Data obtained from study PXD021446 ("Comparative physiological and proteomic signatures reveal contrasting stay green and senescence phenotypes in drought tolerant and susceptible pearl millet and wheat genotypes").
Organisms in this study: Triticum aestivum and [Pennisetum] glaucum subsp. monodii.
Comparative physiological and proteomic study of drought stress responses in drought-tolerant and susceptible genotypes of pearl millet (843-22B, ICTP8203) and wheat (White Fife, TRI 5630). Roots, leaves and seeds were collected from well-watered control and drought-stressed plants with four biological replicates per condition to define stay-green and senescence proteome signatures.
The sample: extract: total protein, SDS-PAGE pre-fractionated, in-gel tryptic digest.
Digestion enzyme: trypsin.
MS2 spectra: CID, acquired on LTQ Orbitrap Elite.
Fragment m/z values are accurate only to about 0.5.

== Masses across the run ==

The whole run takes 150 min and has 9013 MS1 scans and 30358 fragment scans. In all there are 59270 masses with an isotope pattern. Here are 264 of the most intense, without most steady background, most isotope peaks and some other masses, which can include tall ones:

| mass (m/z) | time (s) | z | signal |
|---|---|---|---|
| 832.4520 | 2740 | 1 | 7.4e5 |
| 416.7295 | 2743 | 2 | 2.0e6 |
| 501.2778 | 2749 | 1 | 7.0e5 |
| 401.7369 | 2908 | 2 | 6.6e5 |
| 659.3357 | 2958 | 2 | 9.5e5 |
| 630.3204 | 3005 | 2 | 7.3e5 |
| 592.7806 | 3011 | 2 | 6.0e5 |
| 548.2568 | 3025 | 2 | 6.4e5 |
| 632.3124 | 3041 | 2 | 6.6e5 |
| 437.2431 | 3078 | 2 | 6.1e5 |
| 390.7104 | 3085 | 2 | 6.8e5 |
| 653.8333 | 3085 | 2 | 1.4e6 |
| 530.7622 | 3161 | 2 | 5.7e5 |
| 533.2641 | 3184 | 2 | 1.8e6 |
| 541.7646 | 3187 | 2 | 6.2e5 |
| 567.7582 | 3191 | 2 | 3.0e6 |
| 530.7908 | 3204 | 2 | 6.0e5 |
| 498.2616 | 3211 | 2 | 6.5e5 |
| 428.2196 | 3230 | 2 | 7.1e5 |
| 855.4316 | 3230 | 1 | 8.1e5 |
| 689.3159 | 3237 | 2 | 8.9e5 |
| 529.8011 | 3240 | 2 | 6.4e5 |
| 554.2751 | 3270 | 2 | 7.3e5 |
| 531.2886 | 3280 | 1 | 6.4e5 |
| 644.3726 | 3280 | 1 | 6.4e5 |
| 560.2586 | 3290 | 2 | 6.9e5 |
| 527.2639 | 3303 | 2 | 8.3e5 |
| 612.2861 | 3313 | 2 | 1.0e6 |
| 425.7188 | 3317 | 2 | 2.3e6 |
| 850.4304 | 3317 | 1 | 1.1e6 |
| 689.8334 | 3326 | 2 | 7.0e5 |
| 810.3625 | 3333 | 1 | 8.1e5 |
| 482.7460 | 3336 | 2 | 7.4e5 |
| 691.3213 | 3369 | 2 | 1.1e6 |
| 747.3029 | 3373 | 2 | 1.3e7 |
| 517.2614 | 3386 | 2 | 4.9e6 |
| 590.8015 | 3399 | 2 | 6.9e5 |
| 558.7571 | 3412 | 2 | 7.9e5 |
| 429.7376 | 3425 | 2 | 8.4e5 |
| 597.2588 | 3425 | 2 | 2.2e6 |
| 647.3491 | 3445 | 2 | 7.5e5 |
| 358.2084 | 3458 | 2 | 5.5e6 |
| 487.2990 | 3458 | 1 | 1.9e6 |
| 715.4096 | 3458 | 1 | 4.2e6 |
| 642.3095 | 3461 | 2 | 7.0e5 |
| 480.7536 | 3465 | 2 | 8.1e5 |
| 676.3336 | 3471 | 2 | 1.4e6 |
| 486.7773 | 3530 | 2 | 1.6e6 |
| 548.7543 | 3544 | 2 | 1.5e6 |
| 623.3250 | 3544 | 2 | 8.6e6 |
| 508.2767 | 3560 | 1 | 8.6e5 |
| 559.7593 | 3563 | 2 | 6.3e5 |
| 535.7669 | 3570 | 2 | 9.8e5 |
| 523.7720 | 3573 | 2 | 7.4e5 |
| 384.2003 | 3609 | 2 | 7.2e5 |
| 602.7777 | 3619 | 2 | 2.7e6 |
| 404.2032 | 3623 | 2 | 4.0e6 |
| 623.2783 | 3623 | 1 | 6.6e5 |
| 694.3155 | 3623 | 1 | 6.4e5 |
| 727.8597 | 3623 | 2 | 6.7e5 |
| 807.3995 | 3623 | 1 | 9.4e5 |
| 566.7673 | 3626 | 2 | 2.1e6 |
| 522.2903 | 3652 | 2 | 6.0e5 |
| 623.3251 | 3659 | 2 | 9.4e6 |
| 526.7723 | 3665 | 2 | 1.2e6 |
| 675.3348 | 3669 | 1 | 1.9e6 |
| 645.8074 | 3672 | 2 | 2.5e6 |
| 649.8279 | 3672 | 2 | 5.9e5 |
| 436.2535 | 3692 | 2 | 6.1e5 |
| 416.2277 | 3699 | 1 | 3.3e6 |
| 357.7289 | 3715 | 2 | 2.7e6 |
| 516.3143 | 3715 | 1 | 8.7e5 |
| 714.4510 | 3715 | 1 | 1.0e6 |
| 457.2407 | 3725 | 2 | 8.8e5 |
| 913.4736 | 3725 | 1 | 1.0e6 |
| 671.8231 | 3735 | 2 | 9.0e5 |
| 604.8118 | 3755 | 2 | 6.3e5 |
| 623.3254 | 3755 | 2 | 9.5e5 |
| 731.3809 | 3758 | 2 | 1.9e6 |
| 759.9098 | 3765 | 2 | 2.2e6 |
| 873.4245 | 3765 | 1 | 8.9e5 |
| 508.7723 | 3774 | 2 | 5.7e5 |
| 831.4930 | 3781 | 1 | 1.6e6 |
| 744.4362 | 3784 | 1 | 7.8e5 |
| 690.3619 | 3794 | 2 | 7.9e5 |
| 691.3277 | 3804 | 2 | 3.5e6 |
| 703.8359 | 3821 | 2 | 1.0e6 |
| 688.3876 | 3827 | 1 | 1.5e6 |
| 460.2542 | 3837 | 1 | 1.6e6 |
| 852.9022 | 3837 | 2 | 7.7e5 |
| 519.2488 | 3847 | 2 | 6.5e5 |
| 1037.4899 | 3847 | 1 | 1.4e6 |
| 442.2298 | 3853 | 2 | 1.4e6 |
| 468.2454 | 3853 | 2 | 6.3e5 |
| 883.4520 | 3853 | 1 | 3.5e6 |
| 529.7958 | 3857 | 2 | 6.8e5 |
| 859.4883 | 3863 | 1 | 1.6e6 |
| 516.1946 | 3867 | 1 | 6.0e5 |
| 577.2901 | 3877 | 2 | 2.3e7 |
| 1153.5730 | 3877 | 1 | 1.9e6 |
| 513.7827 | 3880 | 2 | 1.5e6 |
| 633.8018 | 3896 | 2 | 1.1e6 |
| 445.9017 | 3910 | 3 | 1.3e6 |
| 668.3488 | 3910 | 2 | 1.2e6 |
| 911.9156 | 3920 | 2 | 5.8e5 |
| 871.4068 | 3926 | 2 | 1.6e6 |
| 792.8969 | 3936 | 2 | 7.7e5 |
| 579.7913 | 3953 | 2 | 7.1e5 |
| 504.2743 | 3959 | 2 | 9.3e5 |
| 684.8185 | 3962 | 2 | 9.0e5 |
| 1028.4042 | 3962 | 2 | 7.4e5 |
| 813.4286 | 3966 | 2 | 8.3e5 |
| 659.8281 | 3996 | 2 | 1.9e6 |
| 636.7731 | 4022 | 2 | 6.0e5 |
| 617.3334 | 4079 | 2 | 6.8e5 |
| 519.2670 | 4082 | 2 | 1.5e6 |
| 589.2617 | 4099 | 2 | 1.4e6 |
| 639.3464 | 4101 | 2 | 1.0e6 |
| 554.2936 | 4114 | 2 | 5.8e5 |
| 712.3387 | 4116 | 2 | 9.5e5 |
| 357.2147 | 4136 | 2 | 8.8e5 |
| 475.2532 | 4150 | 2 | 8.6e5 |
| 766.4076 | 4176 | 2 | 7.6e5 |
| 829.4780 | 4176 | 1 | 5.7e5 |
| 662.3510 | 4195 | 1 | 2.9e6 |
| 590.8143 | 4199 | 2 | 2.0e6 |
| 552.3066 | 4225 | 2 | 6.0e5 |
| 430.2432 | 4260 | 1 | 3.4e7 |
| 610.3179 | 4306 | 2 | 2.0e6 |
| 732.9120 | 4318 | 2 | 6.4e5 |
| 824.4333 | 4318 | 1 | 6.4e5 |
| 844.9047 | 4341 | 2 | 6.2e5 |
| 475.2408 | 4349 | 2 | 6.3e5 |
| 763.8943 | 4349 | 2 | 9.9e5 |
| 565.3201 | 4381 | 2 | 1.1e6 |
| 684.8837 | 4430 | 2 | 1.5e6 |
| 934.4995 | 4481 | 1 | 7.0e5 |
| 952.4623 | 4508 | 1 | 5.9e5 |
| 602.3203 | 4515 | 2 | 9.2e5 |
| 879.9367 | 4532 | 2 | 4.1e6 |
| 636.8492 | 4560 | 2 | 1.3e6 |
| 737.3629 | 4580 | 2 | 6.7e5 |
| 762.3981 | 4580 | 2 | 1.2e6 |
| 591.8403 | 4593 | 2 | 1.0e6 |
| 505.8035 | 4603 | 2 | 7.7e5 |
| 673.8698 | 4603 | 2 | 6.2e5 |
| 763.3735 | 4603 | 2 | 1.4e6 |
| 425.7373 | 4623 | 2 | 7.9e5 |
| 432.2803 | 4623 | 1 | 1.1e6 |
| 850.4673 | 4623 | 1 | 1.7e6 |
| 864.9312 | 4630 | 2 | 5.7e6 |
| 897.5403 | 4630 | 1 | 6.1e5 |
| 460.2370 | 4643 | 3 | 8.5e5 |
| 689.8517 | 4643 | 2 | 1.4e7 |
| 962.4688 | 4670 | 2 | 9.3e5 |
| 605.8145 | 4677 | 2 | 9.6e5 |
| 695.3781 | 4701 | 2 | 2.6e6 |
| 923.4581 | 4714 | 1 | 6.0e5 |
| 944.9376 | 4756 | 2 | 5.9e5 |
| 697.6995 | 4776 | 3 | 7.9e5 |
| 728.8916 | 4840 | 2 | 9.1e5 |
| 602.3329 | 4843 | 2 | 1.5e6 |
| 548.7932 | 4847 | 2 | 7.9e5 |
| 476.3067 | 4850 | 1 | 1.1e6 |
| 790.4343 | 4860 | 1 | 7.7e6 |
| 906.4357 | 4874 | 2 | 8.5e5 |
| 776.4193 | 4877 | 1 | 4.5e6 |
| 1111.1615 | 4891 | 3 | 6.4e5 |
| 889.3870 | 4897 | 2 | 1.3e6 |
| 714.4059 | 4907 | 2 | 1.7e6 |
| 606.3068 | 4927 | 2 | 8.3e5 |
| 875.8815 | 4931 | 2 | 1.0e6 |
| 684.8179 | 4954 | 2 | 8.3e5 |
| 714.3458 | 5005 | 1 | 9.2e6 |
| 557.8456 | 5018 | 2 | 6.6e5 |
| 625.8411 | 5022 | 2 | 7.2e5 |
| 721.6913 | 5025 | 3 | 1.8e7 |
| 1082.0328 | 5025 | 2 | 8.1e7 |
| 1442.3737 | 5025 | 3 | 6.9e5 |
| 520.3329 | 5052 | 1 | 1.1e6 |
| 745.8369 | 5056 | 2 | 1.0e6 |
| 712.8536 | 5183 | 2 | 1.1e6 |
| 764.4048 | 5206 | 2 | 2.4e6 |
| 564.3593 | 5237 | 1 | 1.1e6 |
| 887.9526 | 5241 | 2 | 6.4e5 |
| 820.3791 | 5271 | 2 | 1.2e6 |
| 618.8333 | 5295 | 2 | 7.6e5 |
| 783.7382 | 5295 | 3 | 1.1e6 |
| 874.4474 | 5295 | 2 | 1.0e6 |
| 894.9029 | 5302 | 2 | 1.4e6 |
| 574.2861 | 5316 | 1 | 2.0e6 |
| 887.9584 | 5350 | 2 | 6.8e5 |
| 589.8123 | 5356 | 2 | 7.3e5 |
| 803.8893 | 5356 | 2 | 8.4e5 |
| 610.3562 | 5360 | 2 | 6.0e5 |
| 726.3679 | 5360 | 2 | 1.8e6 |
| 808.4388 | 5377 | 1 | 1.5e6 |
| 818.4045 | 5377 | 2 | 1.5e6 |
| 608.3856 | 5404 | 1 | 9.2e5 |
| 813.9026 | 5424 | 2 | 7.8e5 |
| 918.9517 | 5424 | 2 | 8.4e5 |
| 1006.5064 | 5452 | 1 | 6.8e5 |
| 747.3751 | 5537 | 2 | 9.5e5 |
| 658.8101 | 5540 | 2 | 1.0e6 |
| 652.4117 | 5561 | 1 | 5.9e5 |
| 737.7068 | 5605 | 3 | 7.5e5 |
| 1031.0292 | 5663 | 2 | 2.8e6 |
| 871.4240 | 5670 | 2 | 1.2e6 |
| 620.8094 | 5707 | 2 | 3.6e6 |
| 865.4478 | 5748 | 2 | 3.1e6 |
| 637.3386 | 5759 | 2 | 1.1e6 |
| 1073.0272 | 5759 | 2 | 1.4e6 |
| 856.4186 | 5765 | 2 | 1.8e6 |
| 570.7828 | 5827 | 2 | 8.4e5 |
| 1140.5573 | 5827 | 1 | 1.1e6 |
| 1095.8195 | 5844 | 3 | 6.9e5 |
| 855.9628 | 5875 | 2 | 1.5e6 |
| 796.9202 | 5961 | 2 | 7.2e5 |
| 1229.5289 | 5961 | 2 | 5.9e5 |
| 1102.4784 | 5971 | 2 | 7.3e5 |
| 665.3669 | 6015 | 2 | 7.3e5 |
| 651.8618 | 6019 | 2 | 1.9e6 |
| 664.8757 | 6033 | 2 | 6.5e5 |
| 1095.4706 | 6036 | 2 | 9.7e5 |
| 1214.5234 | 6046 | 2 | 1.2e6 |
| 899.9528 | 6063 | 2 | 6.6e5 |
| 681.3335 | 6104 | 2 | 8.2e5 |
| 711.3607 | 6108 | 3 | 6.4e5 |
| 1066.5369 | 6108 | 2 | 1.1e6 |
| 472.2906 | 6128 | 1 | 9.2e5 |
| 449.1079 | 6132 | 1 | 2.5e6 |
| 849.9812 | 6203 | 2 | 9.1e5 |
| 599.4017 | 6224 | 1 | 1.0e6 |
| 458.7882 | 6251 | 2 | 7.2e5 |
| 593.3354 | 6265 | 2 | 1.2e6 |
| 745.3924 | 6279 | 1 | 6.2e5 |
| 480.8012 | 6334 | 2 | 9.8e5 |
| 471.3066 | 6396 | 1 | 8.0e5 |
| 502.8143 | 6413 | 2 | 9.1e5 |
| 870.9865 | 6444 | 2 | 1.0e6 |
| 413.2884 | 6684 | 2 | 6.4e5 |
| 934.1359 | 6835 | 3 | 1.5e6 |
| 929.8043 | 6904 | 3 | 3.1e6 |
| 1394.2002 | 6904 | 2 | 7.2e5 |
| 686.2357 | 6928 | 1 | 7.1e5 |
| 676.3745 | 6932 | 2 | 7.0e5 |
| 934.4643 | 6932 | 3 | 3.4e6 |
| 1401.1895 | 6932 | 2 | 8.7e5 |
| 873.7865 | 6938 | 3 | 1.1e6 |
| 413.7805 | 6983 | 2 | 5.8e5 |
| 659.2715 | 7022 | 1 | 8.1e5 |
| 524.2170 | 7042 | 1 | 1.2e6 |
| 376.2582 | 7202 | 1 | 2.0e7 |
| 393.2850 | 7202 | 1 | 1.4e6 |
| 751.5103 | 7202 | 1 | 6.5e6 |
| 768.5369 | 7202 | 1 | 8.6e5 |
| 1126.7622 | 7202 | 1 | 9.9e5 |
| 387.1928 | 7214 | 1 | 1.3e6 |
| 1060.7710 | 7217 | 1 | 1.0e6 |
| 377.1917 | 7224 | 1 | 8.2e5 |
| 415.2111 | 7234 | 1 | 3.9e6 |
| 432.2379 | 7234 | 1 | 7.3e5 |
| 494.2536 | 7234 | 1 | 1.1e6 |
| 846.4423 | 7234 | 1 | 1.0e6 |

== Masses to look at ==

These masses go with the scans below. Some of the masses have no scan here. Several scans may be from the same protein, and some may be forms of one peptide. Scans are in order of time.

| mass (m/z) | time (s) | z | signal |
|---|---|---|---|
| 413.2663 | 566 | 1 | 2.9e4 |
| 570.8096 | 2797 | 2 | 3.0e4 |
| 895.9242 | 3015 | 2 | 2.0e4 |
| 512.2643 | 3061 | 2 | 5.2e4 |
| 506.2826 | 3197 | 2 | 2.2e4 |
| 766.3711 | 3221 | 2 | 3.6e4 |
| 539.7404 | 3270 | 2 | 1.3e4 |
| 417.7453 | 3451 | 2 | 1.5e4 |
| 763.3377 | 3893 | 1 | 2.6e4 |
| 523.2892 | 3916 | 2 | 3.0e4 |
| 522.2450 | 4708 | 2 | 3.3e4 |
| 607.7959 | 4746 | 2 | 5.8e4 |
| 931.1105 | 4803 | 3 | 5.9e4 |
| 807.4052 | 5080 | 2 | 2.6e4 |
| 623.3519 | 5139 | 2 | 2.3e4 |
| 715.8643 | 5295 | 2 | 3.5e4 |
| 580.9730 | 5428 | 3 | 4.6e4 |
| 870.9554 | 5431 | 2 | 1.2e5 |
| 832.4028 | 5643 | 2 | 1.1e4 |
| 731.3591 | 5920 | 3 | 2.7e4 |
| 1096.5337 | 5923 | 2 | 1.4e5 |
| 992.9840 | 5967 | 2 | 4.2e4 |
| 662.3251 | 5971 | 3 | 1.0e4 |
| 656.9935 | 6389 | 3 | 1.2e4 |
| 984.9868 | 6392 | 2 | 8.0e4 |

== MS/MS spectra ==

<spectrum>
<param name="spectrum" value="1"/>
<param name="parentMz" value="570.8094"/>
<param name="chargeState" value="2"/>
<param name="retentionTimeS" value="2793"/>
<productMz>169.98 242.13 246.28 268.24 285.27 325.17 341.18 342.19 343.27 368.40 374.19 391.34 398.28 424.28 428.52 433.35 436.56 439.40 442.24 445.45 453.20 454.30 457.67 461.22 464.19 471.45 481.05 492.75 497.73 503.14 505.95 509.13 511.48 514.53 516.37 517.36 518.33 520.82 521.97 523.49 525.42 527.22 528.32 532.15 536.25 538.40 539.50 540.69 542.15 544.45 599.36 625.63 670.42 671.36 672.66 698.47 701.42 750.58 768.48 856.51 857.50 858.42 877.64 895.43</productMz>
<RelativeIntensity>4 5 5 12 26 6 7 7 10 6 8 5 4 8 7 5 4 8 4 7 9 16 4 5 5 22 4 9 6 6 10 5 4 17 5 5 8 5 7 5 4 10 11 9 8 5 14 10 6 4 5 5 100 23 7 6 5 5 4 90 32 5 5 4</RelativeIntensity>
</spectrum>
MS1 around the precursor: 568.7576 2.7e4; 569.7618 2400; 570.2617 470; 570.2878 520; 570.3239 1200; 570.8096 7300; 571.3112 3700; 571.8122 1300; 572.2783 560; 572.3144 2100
Rank 1: LK[Carbamyl]GEPQAQAR
Reliability: 90%
Identified fragments:
mz,ion
246.28,y2
268.24,b2-17
285.27,b2
325.17,b3-17
374.19,y3
445.45,y4
453.20,b4-18
454.30,b4-17
471.45,b4
514.53,y9^2
670.42,y6
671.36,y6 13C
856.51,y8
857.50,y8 13C
877.64,b8-18
895.43,b8

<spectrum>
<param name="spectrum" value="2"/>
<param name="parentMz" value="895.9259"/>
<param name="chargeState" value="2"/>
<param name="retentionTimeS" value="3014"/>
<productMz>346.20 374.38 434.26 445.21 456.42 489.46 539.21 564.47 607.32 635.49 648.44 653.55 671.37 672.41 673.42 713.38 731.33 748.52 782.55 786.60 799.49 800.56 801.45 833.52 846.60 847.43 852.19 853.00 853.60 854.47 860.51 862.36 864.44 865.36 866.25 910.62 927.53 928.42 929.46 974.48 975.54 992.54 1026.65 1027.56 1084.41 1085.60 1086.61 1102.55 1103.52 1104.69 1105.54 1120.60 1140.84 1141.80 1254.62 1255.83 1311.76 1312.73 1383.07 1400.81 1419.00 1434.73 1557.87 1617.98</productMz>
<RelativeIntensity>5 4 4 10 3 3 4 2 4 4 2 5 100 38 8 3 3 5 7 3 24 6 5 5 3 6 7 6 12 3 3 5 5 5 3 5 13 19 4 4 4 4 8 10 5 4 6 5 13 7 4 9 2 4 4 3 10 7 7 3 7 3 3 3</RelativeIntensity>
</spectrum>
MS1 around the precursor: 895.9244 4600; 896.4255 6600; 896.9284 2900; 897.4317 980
Rank 1: YASSAGNNVQQPEAQAR
Reliability: 99%
Identified fragments:
mz,ion
374.38,y3
445.21,y4
671.37,y6
672.41,y6 13C
782.55,y7-17
799.49,y7
800.56,y7 13C
846.60,b9-18
847.43,b9-17
864.44,b9
910.62,y8-17
927.53,y8
974.48,b10-18
975.54,b10-17
992.54,b10
1026.65,y9
1102.55,b11-18
1103.52,b11-17
1104.69,b11-17 13C
1120.60,b11
1254.62,y11
1311.76,y12
1312.73,y12 13C

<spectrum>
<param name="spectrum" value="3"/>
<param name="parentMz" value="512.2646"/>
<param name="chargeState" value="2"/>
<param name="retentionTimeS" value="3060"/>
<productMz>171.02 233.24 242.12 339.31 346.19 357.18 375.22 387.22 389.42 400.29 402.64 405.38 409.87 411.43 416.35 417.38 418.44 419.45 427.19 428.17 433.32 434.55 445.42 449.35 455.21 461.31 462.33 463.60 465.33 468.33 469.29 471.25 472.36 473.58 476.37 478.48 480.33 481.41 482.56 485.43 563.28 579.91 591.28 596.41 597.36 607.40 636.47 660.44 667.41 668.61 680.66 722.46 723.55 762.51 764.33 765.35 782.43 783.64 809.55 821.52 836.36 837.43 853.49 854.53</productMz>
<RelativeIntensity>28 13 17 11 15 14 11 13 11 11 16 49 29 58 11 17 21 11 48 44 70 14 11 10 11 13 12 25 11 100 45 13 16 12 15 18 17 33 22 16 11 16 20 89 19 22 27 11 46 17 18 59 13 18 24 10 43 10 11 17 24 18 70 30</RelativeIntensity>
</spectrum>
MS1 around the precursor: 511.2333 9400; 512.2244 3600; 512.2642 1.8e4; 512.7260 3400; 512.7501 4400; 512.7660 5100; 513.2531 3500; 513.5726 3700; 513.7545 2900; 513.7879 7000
Rank 1: not identified

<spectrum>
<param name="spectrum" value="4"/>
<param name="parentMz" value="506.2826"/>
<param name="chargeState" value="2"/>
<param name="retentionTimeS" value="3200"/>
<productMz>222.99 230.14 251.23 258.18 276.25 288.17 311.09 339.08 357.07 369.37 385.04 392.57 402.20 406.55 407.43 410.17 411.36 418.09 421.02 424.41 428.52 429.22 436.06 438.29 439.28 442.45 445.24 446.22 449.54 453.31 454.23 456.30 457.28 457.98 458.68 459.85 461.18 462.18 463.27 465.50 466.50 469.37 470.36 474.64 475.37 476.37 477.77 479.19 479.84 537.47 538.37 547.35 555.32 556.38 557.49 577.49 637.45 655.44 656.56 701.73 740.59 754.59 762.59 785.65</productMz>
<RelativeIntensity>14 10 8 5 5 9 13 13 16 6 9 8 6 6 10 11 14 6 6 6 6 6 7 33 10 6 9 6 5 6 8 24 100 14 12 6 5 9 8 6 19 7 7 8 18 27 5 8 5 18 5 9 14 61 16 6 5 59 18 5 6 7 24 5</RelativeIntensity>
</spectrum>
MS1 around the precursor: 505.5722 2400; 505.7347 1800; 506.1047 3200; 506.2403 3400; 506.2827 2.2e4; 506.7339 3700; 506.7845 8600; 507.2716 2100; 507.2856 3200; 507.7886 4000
Rank 1: EGAVVVPANR
Reliability: 90%
Identified fragments:
mz,ion
230.14,a3
258.18,b3
357.07,b4
438.29,b5-18
456.30,b5
457.28,y4
555.32,b6
556.38,y5
557.49,y5 13C
637.45,y6-18
655.44,y6
656.56,y6 13C
754.59,y7

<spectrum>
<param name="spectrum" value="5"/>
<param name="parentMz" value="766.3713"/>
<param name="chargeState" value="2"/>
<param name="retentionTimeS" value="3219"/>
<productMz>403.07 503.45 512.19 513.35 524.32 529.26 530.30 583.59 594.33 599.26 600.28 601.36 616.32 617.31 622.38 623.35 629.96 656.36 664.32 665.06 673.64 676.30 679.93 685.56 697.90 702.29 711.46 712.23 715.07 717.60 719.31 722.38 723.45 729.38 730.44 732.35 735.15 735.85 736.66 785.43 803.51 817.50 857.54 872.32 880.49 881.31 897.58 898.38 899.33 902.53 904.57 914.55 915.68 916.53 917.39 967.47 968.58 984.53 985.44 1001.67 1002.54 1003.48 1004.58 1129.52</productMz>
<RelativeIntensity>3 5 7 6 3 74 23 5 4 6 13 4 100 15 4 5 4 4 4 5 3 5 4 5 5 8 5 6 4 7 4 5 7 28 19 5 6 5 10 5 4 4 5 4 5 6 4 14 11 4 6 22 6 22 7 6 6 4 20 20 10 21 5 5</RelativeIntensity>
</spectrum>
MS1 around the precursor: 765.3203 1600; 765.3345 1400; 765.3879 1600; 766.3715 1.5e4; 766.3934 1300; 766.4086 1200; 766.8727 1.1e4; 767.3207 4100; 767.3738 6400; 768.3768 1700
Rank 1: SVDTQSGQLSPQER
Reliability: 99%
Identified fragments:
mz,ion
529.26,y4
530.30,y4 13C
599.26,y5-17
600.28,b6-18
616.32,y5
617.31,y5 13C
711.46,y6-18
729.38,y6
785.43,b8-18
803.51,b8
857.54,y7
898.38,b9-18
914.55,y8
915.68,y8 13C
916.53,b9
917.39,b9 13C
984.53,y9-17
985.44,b10-18
1001.67,y9
1002.54,y9 13C
1003.48,b10
1004.58,b10 13C
1129.52,y10

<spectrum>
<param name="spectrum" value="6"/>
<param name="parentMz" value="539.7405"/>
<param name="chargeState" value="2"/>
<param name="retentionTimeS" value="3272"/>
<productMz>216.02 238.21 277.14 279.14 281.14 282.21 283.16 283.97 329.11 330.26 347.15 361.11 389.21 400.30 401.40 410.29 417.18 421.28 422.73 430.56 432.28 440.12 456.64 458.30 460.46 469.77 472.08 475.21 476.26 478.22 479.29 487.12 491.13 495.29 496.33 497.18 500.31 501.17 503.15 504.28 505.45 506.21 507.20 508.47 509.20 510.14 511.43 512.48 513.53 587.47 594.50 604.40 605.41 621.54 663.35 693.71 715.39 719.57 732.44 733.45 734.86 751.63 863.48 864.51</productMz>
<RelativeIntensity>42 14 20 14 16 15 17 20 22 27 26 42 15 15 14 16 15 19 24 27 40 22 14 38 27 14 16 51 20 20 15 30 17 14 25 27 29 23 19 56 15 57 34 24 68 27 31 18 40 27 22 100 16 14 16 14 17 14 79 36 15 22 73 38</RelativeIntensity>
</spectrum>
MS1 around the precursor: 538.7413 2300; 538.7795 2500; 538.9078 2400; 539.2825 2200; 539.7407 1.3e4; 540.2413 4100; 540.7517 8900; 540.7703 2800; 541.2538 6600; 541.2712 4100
Rank 1: TNMQENWR
Reliability: 99%
Identified fragments:
mz,ion
216.02,b2
329.11,b3-18
330.26,b3-17
347.15,b3
361.11,y2
432.28,y6^2
475.21,y3 or b4
604.40,y4
605.41,y4 13C
732.44,y5
733.45,y5 13C
863.48,y6
864.51,y6 13C

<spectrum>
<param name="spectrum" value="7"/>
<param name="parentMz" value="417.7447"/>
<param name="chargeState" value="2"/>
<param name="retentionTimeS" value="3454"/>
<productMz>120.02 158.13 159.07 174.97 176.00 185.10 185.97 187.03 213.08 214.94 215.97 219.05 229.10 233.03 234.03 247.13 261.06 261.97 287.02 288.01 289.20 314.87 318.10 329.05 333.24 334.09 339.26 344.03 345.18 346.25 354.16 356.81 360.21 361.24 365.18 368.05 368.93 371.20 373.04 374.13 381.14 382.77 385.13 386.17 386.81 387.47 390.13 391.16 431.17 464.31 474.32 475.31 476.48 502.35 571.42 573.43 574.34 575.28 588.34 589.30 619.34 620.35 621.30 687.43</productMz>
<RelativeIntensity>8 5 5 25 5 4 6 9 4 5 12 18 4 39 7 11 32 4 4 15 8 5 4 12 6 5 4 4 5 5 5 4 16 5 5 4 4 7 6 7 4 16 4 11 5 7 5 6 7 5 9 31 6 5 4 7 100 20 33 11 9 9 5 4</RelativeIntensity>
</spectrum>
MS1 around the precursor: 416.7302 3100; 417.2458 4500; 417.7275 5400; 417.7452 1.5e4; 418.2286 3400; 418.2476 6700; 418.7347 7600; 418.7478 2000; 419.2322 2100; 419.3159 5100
Rank 1: FIVAASAR
Reliability: 95%
Identified fragments:
mz,ion
174.97,y1
233.03,a2
261.06,b2
288.01,y6^2
333.24,y3
360.21,b3
361.24,b3 13C
386.17,y4-18
431.17,b4
474.32,a5
475.31,y5
476.48,y5 13C
502.35,b5
574.34,y6
575.28,y6 13C
687.43,y7

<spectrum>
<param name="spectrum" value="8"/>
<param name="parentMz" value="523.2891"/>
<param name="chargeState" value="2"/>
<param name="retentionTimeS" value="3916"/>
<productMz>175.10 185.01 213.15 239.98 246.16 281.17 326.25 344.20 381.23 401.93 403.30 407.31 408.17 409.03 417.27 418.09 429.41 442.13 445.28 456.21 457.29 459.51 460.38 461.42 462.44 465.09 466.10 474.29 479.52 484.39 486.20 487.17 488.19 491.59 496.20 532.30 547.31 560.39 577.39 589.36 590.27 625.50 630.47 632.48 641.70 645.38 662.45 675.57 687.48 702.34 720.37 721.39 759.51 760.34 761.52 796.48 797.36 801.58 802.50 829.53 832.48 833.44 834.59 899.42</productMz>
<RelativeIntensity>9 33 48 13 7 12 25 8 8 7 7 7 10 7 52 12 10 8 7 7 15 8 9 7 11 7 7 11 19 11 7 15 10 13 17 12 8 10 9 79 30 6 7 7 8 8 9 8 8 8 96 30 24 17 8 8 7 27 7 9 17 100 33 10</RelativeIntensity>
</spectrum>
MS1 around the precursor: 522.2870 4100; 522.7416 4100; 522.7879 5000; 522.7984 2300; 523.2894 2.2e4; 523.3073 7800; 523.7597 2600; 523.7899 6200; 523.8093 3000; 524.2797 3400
Rank 1: VLIMGDGNVK
Reliability: 98%
Identified fragments:
mz,ion
213.15,b2
246.16,y2
326.25,b3
417.27,y4
418.09,y4 13C
457.29,b4
532.30,y5
589.36,y6
590.27,y6 13C
702.34,y7-18
720.37,y7
721.39,y7 13C
833.44,y8
834.59,y8 13C
899.42,b9

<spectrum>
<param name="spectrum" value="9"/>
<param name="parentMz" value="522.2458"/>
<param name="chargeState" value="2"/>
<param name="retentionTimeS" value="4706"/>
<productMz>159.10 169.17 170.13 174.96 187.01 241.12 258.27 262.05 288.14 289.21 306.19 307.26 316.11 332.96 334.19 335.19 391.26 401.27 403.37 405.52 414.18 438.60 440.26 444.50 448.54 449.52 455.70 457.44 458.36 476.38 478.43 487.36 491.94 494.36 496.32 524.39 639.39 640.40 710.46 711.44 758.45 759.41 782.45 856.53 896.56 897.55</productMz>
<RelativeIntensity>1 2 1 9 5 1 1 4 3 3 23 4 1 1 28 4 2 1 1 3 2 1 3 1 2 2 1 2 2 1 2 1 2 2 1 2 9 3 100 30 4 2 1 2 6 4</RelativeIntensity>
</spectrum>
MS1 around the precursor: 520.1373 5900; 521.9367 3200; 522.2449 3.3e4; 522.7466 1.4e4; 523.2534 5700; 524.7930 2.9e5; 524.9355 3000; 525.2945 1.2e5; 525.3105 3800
Rank 1: FWADYVDK
Reliability: 99%
Identified fragments:
mz,ion
262.05,y2
306.19,a2
334.19,b2
405.52,b3
524.39,y4
639.39,y5
640.40,y5 13C
710.46,y6
711.44,y6 13C
896.56,y7

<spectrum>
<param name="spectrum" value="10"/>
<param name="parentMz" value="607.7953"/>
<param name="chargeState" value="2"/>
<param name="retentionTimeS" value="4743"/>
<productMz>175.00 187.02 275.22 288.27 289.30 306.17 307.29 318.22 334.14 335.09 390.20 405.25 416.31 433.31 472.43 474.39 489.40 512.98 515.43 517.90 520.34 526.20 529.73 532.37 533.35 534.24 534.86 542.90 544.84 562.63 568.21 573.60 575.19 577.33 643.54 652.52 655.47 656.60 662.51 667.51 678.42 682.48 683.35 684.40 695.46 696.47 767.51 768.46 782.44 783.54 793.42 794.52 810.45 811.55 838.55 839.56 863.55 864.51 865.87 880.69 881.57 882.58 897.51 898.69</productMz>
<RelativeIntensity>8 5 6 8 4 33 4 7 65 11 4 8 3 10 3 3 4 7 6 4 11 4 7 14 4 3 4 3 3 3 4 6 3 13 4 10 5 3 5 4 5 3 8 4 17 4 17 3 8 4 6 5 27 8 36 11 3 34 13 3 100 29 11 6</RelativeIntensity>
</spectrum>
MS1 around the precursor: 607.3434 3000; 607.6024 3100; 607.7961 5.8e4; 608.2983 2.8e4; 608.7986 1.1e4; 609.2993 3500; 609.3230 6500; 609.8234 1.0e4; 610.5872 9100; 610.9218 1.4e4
Against scan 9, this peptide measures about 171.10 Da heavier. Recurring here: scan 9's b2 and b3. Moved by the same mass: scan 9's y2 to 433.31 (y3 here), y4 to 695.46 (y5 here), y5 to 810.45 (y6 here), y6 to 881.57 (y7 here).
Rank 1: FWADYVDK[Carbamyl]K
Reliability: 90%
Identified fragments:
mz,ion
306.17,a2
318.22,y2
334.14,b2
405.25,b3
416.31,y3-17
433.31,y3
515.43,y4-17
520.34,b4
532.37,y4
533.35,y4 13C
678.42,y5-17
683.35,b5
684.40,b5 13C
695.46,y5
696.47,y5 13C
782.44,b6
783.54,b6 13C
793.42,y6-17
810.45,y6
811.55,y6 13C
863.55,y7-18
864.51,y7-17
881.57,y7
882.58,y7 13C
897.51,b7
898.69,b7 13C

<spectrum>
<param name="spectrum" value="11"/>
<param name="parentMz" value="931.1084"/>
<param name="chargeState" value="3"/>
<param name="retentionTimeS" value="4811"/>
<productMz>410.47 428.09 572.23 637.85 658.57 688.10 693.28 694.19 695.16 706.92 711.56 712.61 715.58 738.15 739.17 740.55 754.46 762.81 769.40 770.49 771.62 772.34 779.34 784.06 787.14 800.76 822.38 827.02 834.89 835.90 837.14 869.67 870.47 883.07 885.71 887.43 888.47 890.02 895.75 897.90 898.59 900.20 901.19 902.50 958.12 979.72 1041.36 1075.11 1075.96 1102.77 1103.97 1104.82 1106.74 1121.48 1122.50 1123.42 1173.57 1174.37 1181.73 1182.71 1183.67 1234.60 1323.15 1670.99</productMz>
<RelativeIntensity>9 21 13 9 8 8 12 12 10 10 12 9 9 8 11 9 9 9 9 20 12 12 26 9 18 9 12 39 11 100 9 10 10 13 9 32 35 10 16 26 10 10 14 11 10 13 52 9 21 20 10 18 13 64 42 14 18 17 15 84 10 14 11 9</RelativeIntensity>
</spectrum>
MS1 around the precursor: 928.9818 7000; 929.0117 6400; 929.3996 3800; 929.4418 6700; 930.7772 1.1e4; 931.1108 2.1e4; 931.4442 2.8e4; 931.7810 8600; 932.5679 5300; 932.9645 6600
Rank 1: LQ[Deamidated]DAYNEHPAFQAALPANQPDAPPSQ
Reliability: 55%
Competing matches: LQDAYN[Deamidated]EHPAFQAALPANQPDAPPSQ, 20%; LQDAYNEHPAFQ[Deamidated]AALPANQPDAPPSQ, 10%
Identified fragments for the leading candidate:
mz,ion
428.09,y4
693.28,y7-18
694.19,y7-17
770.49,b14-18^2
779.34,b14^2
822.38,y8-17
827.02,b15-18^2
835.90,b15^2
1041.36,b19^2
1121.48,y11
1122.50,y11 13C
1182.71,b22^2
1234.60,y12
1323.15,b25^2

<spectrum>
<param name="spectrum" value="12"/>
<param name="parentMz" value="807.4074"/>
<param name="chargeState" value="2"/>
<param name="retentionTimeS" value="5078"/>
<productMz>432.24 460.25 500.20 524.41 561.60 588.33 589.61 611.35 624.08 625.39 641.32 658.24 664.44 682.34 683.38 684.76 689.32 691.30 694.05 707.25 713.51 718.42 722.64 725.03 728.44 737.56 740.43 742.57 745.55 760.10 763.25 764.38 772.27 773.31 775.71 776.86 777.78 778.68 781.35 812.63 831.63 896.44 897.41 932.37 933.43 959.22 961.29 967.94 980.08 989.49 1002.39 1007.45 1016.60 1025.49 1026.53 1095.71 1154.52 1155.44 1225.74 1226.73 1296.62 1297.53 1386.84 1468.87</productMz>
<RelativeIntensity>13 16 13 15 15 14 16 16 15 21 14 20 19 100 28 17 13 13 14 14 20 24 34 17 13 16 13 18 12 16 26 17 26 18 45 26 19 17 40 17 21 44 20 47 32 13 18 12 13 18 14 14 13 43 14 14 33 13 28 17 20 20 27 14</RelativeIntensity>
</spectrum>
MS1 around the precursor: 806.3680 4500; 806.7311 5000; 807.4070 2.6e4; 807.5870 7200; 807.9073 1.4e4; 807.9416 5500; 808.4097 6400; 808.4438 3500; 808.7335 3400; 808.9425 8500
Rank 1: GIFAAEEDVGTYTIK
Reliability: 99%
Identified fragments:
mz,ion
432.24,a5
460.25,b5
524.41,y4
625.39,y5
682.34,y6
683.38,y6 13C
718.42,b7
722.64,y13^2
781.35,y7
896.44,y8
897.41,y8 13C
932.37,b9
933.43,b9 13C
989.49,b10
1007.45,y9-18
1025.49,y9
1026.53,y9 13C
1154.52,y10
1155.44,y10 13C
1296.62,y12
1297.53,y12 13C

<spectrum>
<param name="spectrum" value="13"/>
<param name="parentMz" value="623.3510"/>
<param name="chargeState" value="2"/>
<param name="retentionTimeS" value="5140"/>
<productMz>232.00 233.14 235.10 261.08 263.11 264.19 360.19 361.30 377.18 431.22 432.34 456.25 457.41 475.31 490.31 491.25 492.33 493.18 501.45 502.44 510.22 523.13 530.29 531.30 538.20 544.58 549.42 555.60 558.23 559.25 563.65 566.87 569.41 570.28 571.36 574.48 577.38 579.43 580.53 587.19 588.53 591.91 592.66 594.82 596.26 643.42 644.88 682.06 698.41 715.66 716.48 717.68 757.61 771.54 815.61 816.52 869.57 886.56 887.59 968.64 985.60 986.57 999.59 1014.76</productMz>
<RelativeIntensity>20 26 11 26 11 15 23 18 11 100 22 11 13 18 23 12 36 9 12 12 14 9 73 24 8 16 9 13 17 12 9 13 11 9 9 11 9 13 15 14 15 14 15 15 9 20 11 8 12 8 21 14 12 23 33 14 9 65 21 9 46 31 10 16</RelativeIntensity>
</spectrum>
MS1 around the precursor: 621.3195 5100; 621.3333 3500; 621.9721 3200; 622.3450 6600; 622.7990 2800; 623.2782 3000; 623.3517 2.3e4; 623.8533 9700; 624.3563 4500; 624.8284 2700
Rank 1: FLVDQLVAQGR
Reliability: 99%
Identified fragments:
mz,ion
232.00,y2
233.14,a2
261.08,b2
360.19,y3 or b3
431.22,y4
432.34,y4 13C
457.41,b4-18
475.31,b4
530.29,y5
531.30,y5 13C
643.42,y6
698.41,b6-18
716.48,b6
771.54,y7
815.61,b7
816.52,b7 13C
869.57,b8-17 or y8-17
886.56,y8
887.59,y8 13C
985.60,y9
986.57,y9 13C
1014.76,b9

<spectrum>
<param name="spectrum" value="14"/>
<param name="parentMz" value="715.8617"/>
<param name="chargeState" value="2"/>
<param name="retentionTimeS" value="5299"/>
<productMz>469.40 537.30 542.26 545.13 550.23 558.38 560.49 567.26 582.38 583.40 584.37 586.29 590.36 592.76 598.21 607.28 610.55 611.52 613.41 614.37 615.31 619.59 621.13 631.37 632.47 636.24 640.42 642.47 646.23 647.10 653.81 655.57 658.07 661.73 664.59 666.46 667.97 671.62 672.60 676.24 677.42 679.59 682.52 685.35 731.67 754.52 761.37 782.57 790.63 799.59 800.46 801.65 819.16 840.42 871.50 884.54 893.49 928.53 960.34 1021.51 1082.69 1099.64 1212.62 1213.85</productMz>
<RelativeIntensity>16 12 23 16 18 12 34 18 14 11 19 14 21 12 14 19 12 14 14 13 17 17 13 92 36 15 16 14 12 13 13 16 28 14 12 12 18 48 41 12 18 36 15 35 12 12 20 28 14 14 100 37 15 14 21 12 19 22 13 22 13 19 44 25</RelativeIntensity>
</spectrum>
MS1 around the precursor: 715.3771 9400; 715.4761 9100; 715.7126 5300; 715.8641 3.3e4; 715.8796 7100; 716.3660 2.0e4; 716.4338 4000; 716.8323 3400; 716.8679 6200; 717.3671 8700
Rank 1: ALM[Oxidation]LDAPAEK[Carbamyl]IEA
Reliability: 90%
Identified fragments:
mz,ion
542.26,b5-18
560.49,b5
613.41,b6-18
631.37,b6
671.62,b12^2 or y12-18^2
800.46,y7
801.65,y7 13C
871.50,y8
928.53,b9
1099.64,y10 or b10
1212.62,b11

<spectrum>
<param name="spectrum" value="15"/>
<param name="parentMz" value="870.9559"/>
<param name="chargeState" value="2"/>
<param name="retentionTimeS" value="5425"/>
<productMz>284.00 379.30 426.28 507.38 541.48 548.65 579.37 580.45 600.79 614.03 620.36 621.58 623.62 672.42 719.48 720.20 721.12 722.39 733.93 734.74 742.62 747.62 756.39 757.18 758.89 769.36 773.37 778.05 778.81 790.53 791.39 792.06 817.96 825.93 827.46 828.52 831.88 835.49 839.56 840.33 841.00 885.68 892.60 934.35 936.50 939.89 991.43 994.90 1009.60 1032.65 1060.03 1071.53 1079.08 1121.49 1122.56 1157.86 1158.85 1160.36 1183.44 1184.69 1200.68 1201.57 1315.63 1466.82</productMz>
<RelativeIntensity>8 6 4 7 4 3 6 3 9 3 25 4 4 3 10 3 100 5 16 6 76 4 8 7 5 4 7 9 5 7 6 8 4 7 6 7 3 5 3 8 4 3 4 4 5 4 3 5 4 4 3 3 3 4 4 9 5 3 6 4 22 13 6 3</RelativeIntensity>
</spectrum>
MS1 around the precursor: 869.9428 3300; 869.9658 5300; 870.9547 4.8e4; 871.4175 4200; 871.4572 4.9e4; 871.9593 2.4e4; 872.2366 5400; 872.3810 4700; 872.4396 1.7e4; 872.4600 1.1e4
Rank 1: DAAPADPAK[Carbamyl]AAVLQGFR
Reliability: 85%
Identified fragments:
mz,ion
379.30,y3
426.28,b5
507.38,y4
600.79,y11^2
620.36,y5 or b7-18
719.48,y6
742.62,y14^2
778.05,y15^2
790.53,y7
1032.65,y9
1121.49,b12
1200.68,y11
1201.57,y11 13C
1466.82,y14-17

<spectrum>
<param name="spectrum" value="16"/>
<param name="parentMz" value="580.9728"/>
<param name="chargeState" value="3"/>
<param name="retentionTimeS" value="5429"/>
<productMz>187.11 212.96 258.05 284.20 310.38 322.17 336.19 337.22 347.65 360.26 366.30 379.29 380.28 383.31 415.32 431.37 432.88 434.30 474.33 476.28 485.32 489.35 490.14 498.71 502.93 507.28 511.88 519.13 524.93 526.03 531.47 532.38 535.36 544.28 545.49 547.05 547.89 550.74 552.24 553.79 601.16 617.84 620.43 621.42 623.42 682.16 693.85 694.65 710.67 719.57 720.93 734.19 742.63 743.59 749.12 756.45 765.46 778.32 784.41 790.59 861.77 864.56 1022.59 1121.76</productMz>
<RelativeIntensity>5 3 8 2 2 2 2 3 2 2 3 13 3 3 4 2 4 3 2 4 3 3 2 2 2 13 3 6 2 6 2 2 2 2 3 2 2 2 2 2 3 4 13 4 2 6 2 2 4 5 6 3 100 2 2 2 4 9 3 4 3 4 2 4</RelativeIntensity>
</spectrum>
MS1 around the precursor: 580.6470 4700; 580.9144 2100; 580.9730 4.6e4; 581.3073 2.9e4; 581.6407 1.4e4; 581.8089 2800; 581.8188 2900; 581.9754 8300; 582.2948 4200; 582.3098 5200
Same neutral mass as scan 15, at another charge and at about the same time. Shared peaks include scan 15's b12, y3, y4, y6, y7, y11^2, y14^2 and y15^2.
Rank 1: DAAPADPAK[Carbamyl]AAVLQGFR
Reliability: 80%
Identified fragments:
mz,ion
187.11,b2
258.05,b3
322.17,y2
337.22,b4-18
379.29,y3
380.28,y3 13C
476.28,b10^2
507.28,y4
511.88,b11^2
601.16,y11^2
617.84,b13^2
620.43,y5
621.42,y5 13C
682.16,b14^2
710.67,b15^2
719.57,y6
742.63,y14^2
778.32,y15^2
790.59,y7
1022.59,b11
1121.76,b12

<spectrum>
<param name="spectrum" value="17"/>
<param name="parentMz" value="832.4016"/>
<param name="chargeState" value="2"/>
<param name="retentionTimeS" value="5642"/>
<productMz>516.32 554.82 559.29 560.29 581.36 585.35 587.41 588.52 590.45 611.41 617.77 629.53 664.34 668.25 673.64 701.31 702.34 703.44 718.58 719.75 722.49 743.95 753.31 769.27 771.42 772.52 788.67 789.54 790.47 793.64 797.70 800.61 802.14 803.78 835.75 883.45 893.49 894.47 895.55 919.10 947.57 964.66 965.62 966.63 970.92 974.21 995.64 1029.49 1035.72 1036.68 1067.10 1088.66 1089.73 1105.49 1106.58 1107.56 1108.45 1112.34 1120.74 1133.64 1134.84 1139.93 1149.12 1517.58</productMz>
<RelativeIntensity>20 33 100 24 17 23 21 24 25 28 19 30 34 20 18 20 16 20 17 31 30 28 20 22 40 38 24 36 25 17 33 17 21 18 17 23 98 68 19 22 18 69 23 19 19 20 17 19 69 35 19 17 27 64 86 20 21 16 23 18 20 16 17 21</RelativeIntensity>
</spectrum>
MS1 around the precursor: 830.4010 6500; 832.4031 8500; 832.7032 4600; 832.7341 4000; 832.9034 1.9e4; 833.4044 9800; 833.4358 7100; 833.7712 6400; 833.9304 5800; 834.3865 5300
Rank 1: DLTDAIAAGNYPEWK
Reliability: 99%
Identified fragments:
mz,ion
516.32,b5
559.29,y4
560.29,y4 13C
611.41,b6-18
629.53,b6
668.25,y12^2
718.58,y13^2
722.49,y5
771.42,b8
893.49,y7
894.47,y7 13C
947.57,y8-17
964.66,y8
965.62,y8 13C
1035.72,y9
1036.68,y9 13C
1088.66,b11-17
1105.49,b11

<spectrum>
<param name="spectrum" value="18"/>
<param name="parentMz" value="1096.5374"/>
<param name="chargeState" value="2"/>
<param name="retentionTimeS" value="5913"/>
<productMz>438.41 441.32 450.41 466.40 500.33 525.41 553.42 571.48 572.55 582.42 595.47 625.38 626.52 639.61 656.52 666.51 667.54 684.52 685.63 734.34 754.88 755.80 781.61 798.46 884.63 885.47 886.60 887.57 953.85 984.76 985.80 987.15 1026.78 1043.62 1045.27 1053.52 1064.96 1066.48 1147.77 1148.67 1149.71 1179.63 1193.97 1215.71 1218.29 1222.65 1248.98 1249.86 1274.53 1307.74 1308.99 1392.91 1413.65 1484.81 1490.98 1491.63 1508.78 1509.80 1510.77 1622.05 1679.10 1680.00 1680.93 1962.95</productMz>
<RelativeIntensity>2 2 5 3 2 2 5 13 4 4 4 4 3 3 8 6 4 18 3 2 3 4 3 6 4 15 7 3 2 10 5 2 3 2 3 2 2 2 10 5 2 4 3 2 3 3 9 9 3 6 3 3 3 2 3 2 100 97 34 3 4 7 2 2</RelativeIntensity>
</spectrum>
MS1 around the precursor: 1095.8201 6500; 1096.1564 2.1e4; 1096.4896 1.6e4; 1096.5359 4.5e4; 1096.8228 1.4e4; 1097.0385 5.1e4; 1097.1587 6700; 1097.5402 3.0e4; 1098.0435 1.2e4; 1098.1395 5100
Rank 1: AIEAEGIPYTYVSSNFFAGR
Reliability: 99%
Identified fragments:
mz,ion
450.41,y4
553.42,b6-18
571.48,b6
572.55,b6 13C
656.52,a7
666.51,b7-18
684.52,b7
685.63,b7 13C
798.46,y7
885.47,y8
886.60,y8 13C
984.76,y9
985.80,y9 13C
1147.77,y10
1148.67,y10 13C
1248.98,y11
1307.74,b12
1490.98,y13-18
1508.78,y13
1509.80,y13 13C
1622.05,y14
1679.10,y15

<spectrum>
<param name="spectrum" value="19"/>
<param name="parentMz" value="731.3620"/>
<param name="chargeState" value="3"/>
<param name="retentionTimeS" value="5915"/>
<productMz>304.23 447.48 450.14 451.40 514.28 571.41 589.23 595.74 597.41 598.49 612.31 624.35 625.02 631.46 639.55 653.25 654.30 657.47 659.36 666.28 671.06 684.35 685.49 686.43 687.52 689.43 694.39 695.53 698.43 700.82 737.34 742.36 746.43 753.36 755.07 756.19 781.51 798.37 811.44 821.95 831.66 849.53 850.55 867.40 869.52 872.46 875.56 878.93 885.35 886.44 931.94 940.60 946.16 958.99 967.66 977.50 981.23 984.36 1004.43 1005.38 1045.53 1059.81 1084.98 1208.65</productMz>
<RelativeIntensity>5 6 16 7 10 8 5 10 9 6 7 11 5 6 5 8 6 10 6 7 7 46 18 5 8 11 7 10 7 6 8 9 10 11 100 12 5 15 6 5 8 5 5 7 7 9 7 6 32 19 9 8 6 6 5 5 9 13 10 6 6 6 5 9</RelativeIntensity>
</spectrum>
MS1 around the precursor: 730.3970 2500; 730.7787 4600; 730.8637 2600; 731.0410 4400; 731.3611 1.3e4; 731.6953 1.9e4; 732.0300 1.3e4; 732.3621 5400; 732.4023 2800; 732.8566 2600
Same neutral mass as scan 18, at another charge and at about the same time. The peaks in common include that scan's b6, b7, y4, y7, y8 and y9.
Rank 1: AIEAEGIPYTYVSSNFFAGR
Reliability: 99%
Identified fragments:
mz,ion
450.14,y4
514.28,b5
571.41,b6
595.74,b11-18^2
597.41,y5
625.02,y11^2
666.28,b7-18
684.35,b7
685.49,b7 13C
694.39,y6-17
753.36,a8
755.07,y13^2
781.51,b8
798.37,y7
811.44,y14^2
867.40,y8-18
885.35,y8
886.44,y8 13C
981.23,b18^2
984.36,y9
1004.43,y18^2
1045.53,b10
1208.65,b11

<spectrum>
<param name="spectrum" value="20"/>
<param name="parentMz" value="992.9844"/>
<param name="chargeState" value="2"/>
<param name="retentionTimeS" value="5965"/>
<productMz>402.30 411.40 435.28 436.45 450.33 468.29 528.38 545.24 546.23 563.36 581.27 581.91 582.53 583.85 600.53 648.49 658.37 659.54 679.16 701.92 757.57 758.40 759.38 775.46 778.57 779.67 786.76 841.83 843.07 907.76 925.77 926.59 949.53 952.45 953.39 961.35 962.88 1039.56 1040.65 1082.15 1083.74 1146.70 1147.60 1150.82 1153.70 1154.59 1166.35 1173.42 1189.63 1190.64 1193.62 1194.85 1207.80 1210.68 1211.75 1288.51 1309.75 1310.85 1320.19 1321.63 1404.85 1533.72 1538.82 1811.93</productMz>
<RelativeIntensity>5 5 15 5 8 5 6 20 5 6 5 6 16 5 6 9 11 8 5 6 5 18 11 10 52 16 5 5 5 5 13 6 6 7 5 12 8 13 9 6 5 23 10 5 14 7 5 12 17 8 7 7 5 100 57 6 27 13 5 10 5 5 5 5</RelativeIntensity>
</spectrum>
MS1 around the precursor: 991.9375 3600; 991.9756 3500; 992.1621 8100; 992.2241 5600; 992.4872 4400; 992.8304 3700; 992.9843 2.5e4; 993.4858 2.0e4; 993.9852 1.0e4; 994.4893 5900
Rank 1: EGNFDLVGNNM[Oxidation]PVFFIR
Reliability: 99%
Identified fragments:
mz,ion
435.28,y3
436.45,y3 13C
545.24,b5-18
563.36,b5
582.53,y4
648.49,a6
658.37,b6-18
757.57,b7-18
758.40,b7-17
759.38,b7-17 13C
775.46,b7
778.57,y6
779.67,y6 13C
925.77,y7
926.59,y7 13C
1039.56,y8
1040.65,y8 13C
1153.70,y9
1154.59,y9 13C
1189.63,b11-18
1193.62,y10-17
1210.68,y10
1211.75,y10 13C
1309.75,y11
1310.85,y11 13C
1404.85,y12-18
1533.72,b14-17

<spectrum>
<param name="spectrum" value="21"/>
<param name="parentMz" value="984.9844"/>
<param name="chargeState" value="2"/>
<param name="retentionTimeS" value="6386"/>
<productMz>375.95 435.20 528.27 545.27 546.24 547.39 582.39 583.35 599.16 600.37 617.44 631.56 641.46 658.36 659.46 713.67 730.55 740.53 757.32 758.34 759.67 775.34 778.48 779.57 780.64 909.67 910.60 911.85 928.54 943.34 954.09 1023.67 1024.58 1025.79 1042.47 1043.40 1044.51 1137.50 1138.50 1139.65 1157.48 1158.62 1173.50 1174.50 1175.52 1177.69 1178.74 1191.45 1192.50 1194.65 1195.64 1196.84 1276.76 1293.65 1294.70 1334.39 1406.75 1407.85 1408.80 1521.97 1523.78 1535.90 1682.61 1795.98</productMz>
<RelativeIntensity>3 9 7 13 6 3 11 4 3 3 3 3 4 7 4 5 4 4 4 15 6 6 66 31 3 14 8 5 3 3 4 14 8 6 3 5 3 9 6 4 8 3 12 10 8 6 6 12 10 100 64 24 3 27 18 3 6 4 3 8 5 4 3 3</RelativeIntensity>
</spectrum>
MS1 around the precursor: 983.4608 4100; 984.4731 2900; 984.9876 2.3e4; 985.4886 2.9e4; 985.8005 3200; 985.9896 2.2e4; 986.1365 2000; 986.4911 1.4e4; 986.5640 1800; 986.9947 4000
Compared with scan 20, the neutral mass is about 16.00 Da lighter. Recurring here: that scan's b7, y3, y4 and y6. Shifted by that mass: scan 20's y7 to 909.67, y8 to 1023.67, y9 to 1137.50, y10 to 1194.65, y11 to 1293.65.
Rank 1: EGNFDLVGNNMPVFFIR
Reliability: 99%
Identified fragments:
mz,ion
435.20,y3
545.27,b5-18
582.39,y4
583.35,y4 13C
658.36,b6-18
757.32,b7-18
758.34,b7-17
775.34,b7
778.48,y6
779.57,y6 13C
909.67,y7
910.60,y7 13C
928.54,b9-18
1023.67,y8
1024.58,y8 13C
1042.47,b10-18
1043.40,b10-17
1044.51,b10-17 13C
1137.50,y9
1138.50,y9 13C
1173.50,b11-18
1177.69,y10-17
1178.74,y10-17 13C
1191.45,b11
1192.50,b11 13C
1194.65,y10
1195.64,y10 13C
1276.76,y11-17
1293.65,y11
1294.70,y11 13C
1406.75,y12
1407.85,y12 13C
1521.97,y13

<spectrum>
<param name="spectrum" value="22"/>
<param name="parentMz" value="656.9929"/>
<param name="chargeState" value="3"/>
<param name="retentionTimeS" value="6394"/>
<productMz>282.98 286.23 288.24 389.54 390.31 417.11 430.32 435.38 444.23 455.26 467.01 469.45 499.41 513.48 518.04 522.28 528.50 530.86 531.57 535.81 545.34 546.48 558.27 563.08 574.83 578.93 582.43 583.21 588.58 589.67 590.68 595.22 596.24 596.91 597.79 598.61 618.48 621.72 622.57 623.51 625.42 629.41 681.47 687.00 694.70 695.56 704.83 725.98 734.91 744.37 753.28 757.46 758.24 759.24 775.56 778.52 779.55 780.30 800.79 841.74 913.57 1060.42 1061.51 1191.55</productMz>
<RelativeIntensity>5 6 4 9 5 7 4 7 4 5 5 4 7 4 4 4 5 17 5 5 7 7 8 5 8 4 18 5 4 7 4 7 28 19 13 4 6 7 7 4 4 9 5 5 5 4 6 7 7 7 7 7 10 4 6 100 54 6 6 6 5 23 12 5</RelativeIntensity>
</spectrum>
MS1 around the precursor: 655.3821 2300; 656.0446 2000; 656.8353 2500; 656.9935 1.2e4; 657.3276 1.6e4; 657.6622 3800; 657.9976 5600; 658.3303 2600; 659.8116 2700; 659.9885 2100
Same neutral mass as scan 21, at another charge and at about the same time. The peaks in common include that scan's b7, b11, y3, y4 and y6.
Rank 1: EGNFDLVGNNMPVFFIR
Reliability: 99%
Identified fragments:
mz,ion
288.24,y2
435.38,y3
530.86,b10^2
545.34,b5-18
582.43,y4
596.24,b11^2
681.47,y5
757.46,b7-18
775.56,b7
778.52,y6
779.55,y6 13C
1060.42,b10
1061.51,b10 13C
1191.55,b11

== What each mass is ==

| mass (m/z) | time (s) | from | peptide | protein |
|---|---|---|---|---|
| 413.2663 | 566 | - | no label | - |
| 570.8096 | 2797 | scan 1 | LK[Carbamyl]GEPQAQAR | gstu1C |
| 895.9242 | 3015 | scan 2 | YASSAGNNVQQPEAQAR | RING-type domain-containing protein (A0A9R1LXP8) |
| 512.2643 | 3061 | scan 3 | no label | - |
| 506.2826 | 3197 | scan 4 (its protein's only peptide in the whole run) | EGAVVVPANR | AT-hook motif nuclear-localized protein (A0A3B6I1B5) (rests on one peptide) |
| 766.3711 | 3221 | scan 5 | SVDTQSGQLSPQER | RING-type domain-containing protein (A0A9R1LXP8) |
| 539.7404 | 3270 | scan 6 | TNMQENWR | CATA |
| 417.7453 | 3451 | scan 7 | FIVAASAR | NmrA-like domain-containing protein (A0A9R1M5E7) |
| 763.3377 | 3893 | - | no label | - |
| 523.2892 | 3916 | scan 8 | VLIMGDGNVK | NmrA-like domain-containing protein (A0A9R1M5E7) |
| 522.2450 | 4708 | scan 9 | FWADYVDK | gstu1C |
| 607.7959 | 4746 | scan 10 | FWADYVDK[Carbamyl]K | gstu1C |
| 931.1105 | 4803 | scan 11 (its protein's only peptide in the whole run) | LQ[Deamidated]DAYNEHPAFQAALPANQPDAPPSQ (site uncertain) | glutathione transferase (A0A9R1H5T2) (rests on one peptide) |
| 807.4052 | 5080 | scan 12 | GIFAAEEDVGTYTIK | NmrA-like domain-containing protein (A0A9R1M5E7) |
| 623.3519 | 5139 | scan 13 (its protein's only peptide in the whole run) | FLVDQLVAQGR | Survival protein SurE-like phosphatase/nucleotidase domain-containing protein (A0A3B6PKJ3) (rests on one peptide) |
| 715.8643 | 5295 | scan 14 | ALM[Oxidation]LDAPAEK[Carbamyl]IEA | S5 DRBM domain-containing protein (A0A9R1I2T6) |
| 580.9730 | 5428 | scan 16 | DAAPADPAK[Carbamyl]AAVLQGFR (uncertain) | NmrA-like domain-containing protein (A0A9R1M5E7), if the peptide is right |
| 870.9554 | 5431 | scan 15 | DAAPADPAK[Carbamyl]AAVLQGFR | NmrA-like domain-containing protein (A0A9R1M5E7) |
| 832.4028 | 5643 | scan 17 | DLTDAIAAGNYPEWK | a variant or close relative of CATA |
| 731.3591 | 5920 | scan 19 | AIEAEGIPYTYVSSNFFAGR | NmrA-like domain-containing protein (A0A9R1M5E7) |
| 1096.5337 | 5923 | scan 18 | AIEAEGIPYTYVSSNFFAGR | NmrA-like domain-containing protein (A0A9R1M5E7) |
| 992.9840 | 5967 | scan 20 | EGNFDLVGNNM[Oxidation]PVFFIR | CATA |
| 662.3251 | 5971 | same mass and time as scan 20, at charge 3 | EGNFDLVGNNM[Oxidation]PVFFIR | CATA |
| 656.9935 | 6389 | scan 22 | EGNFDLVGNNMPVFFIR | CATA |
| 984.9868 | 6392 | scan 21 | EGNFDLVGNNMPVFFIR | CATA |

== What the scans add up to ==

- Scans 1, 9 and 10: 3 peptides of Glutathione S-transferase (gstu1C, Q8RW02, Triticum aestivum). These scans cover residues 100-108 and 119-128 of its 222 residues.
- Scans 2 and 5: 2 peptides of RING-type domain-containing protein (CFC21_098866, A0A9R1LXP8, Triticum aestivum). These scans cover residues 34-50 and 217-230 of its 457 residues.
- Scans 6, 17, 20, 21 and 22: 3 peptides of Catalase (CATA, P55313, Triticum aestivum) or of its close relatives.
- Scans 7, 8, 12, 15, 18 and 19: 5 peptides of NmrA-like domain-containing protein (CFC21_102329, A0A9R1M5E7, Triticum aestivum). These scans cover residues 24-31, 42-58, 144-163 and 181-205 of its 313 residues. Scan 16 may belong here too.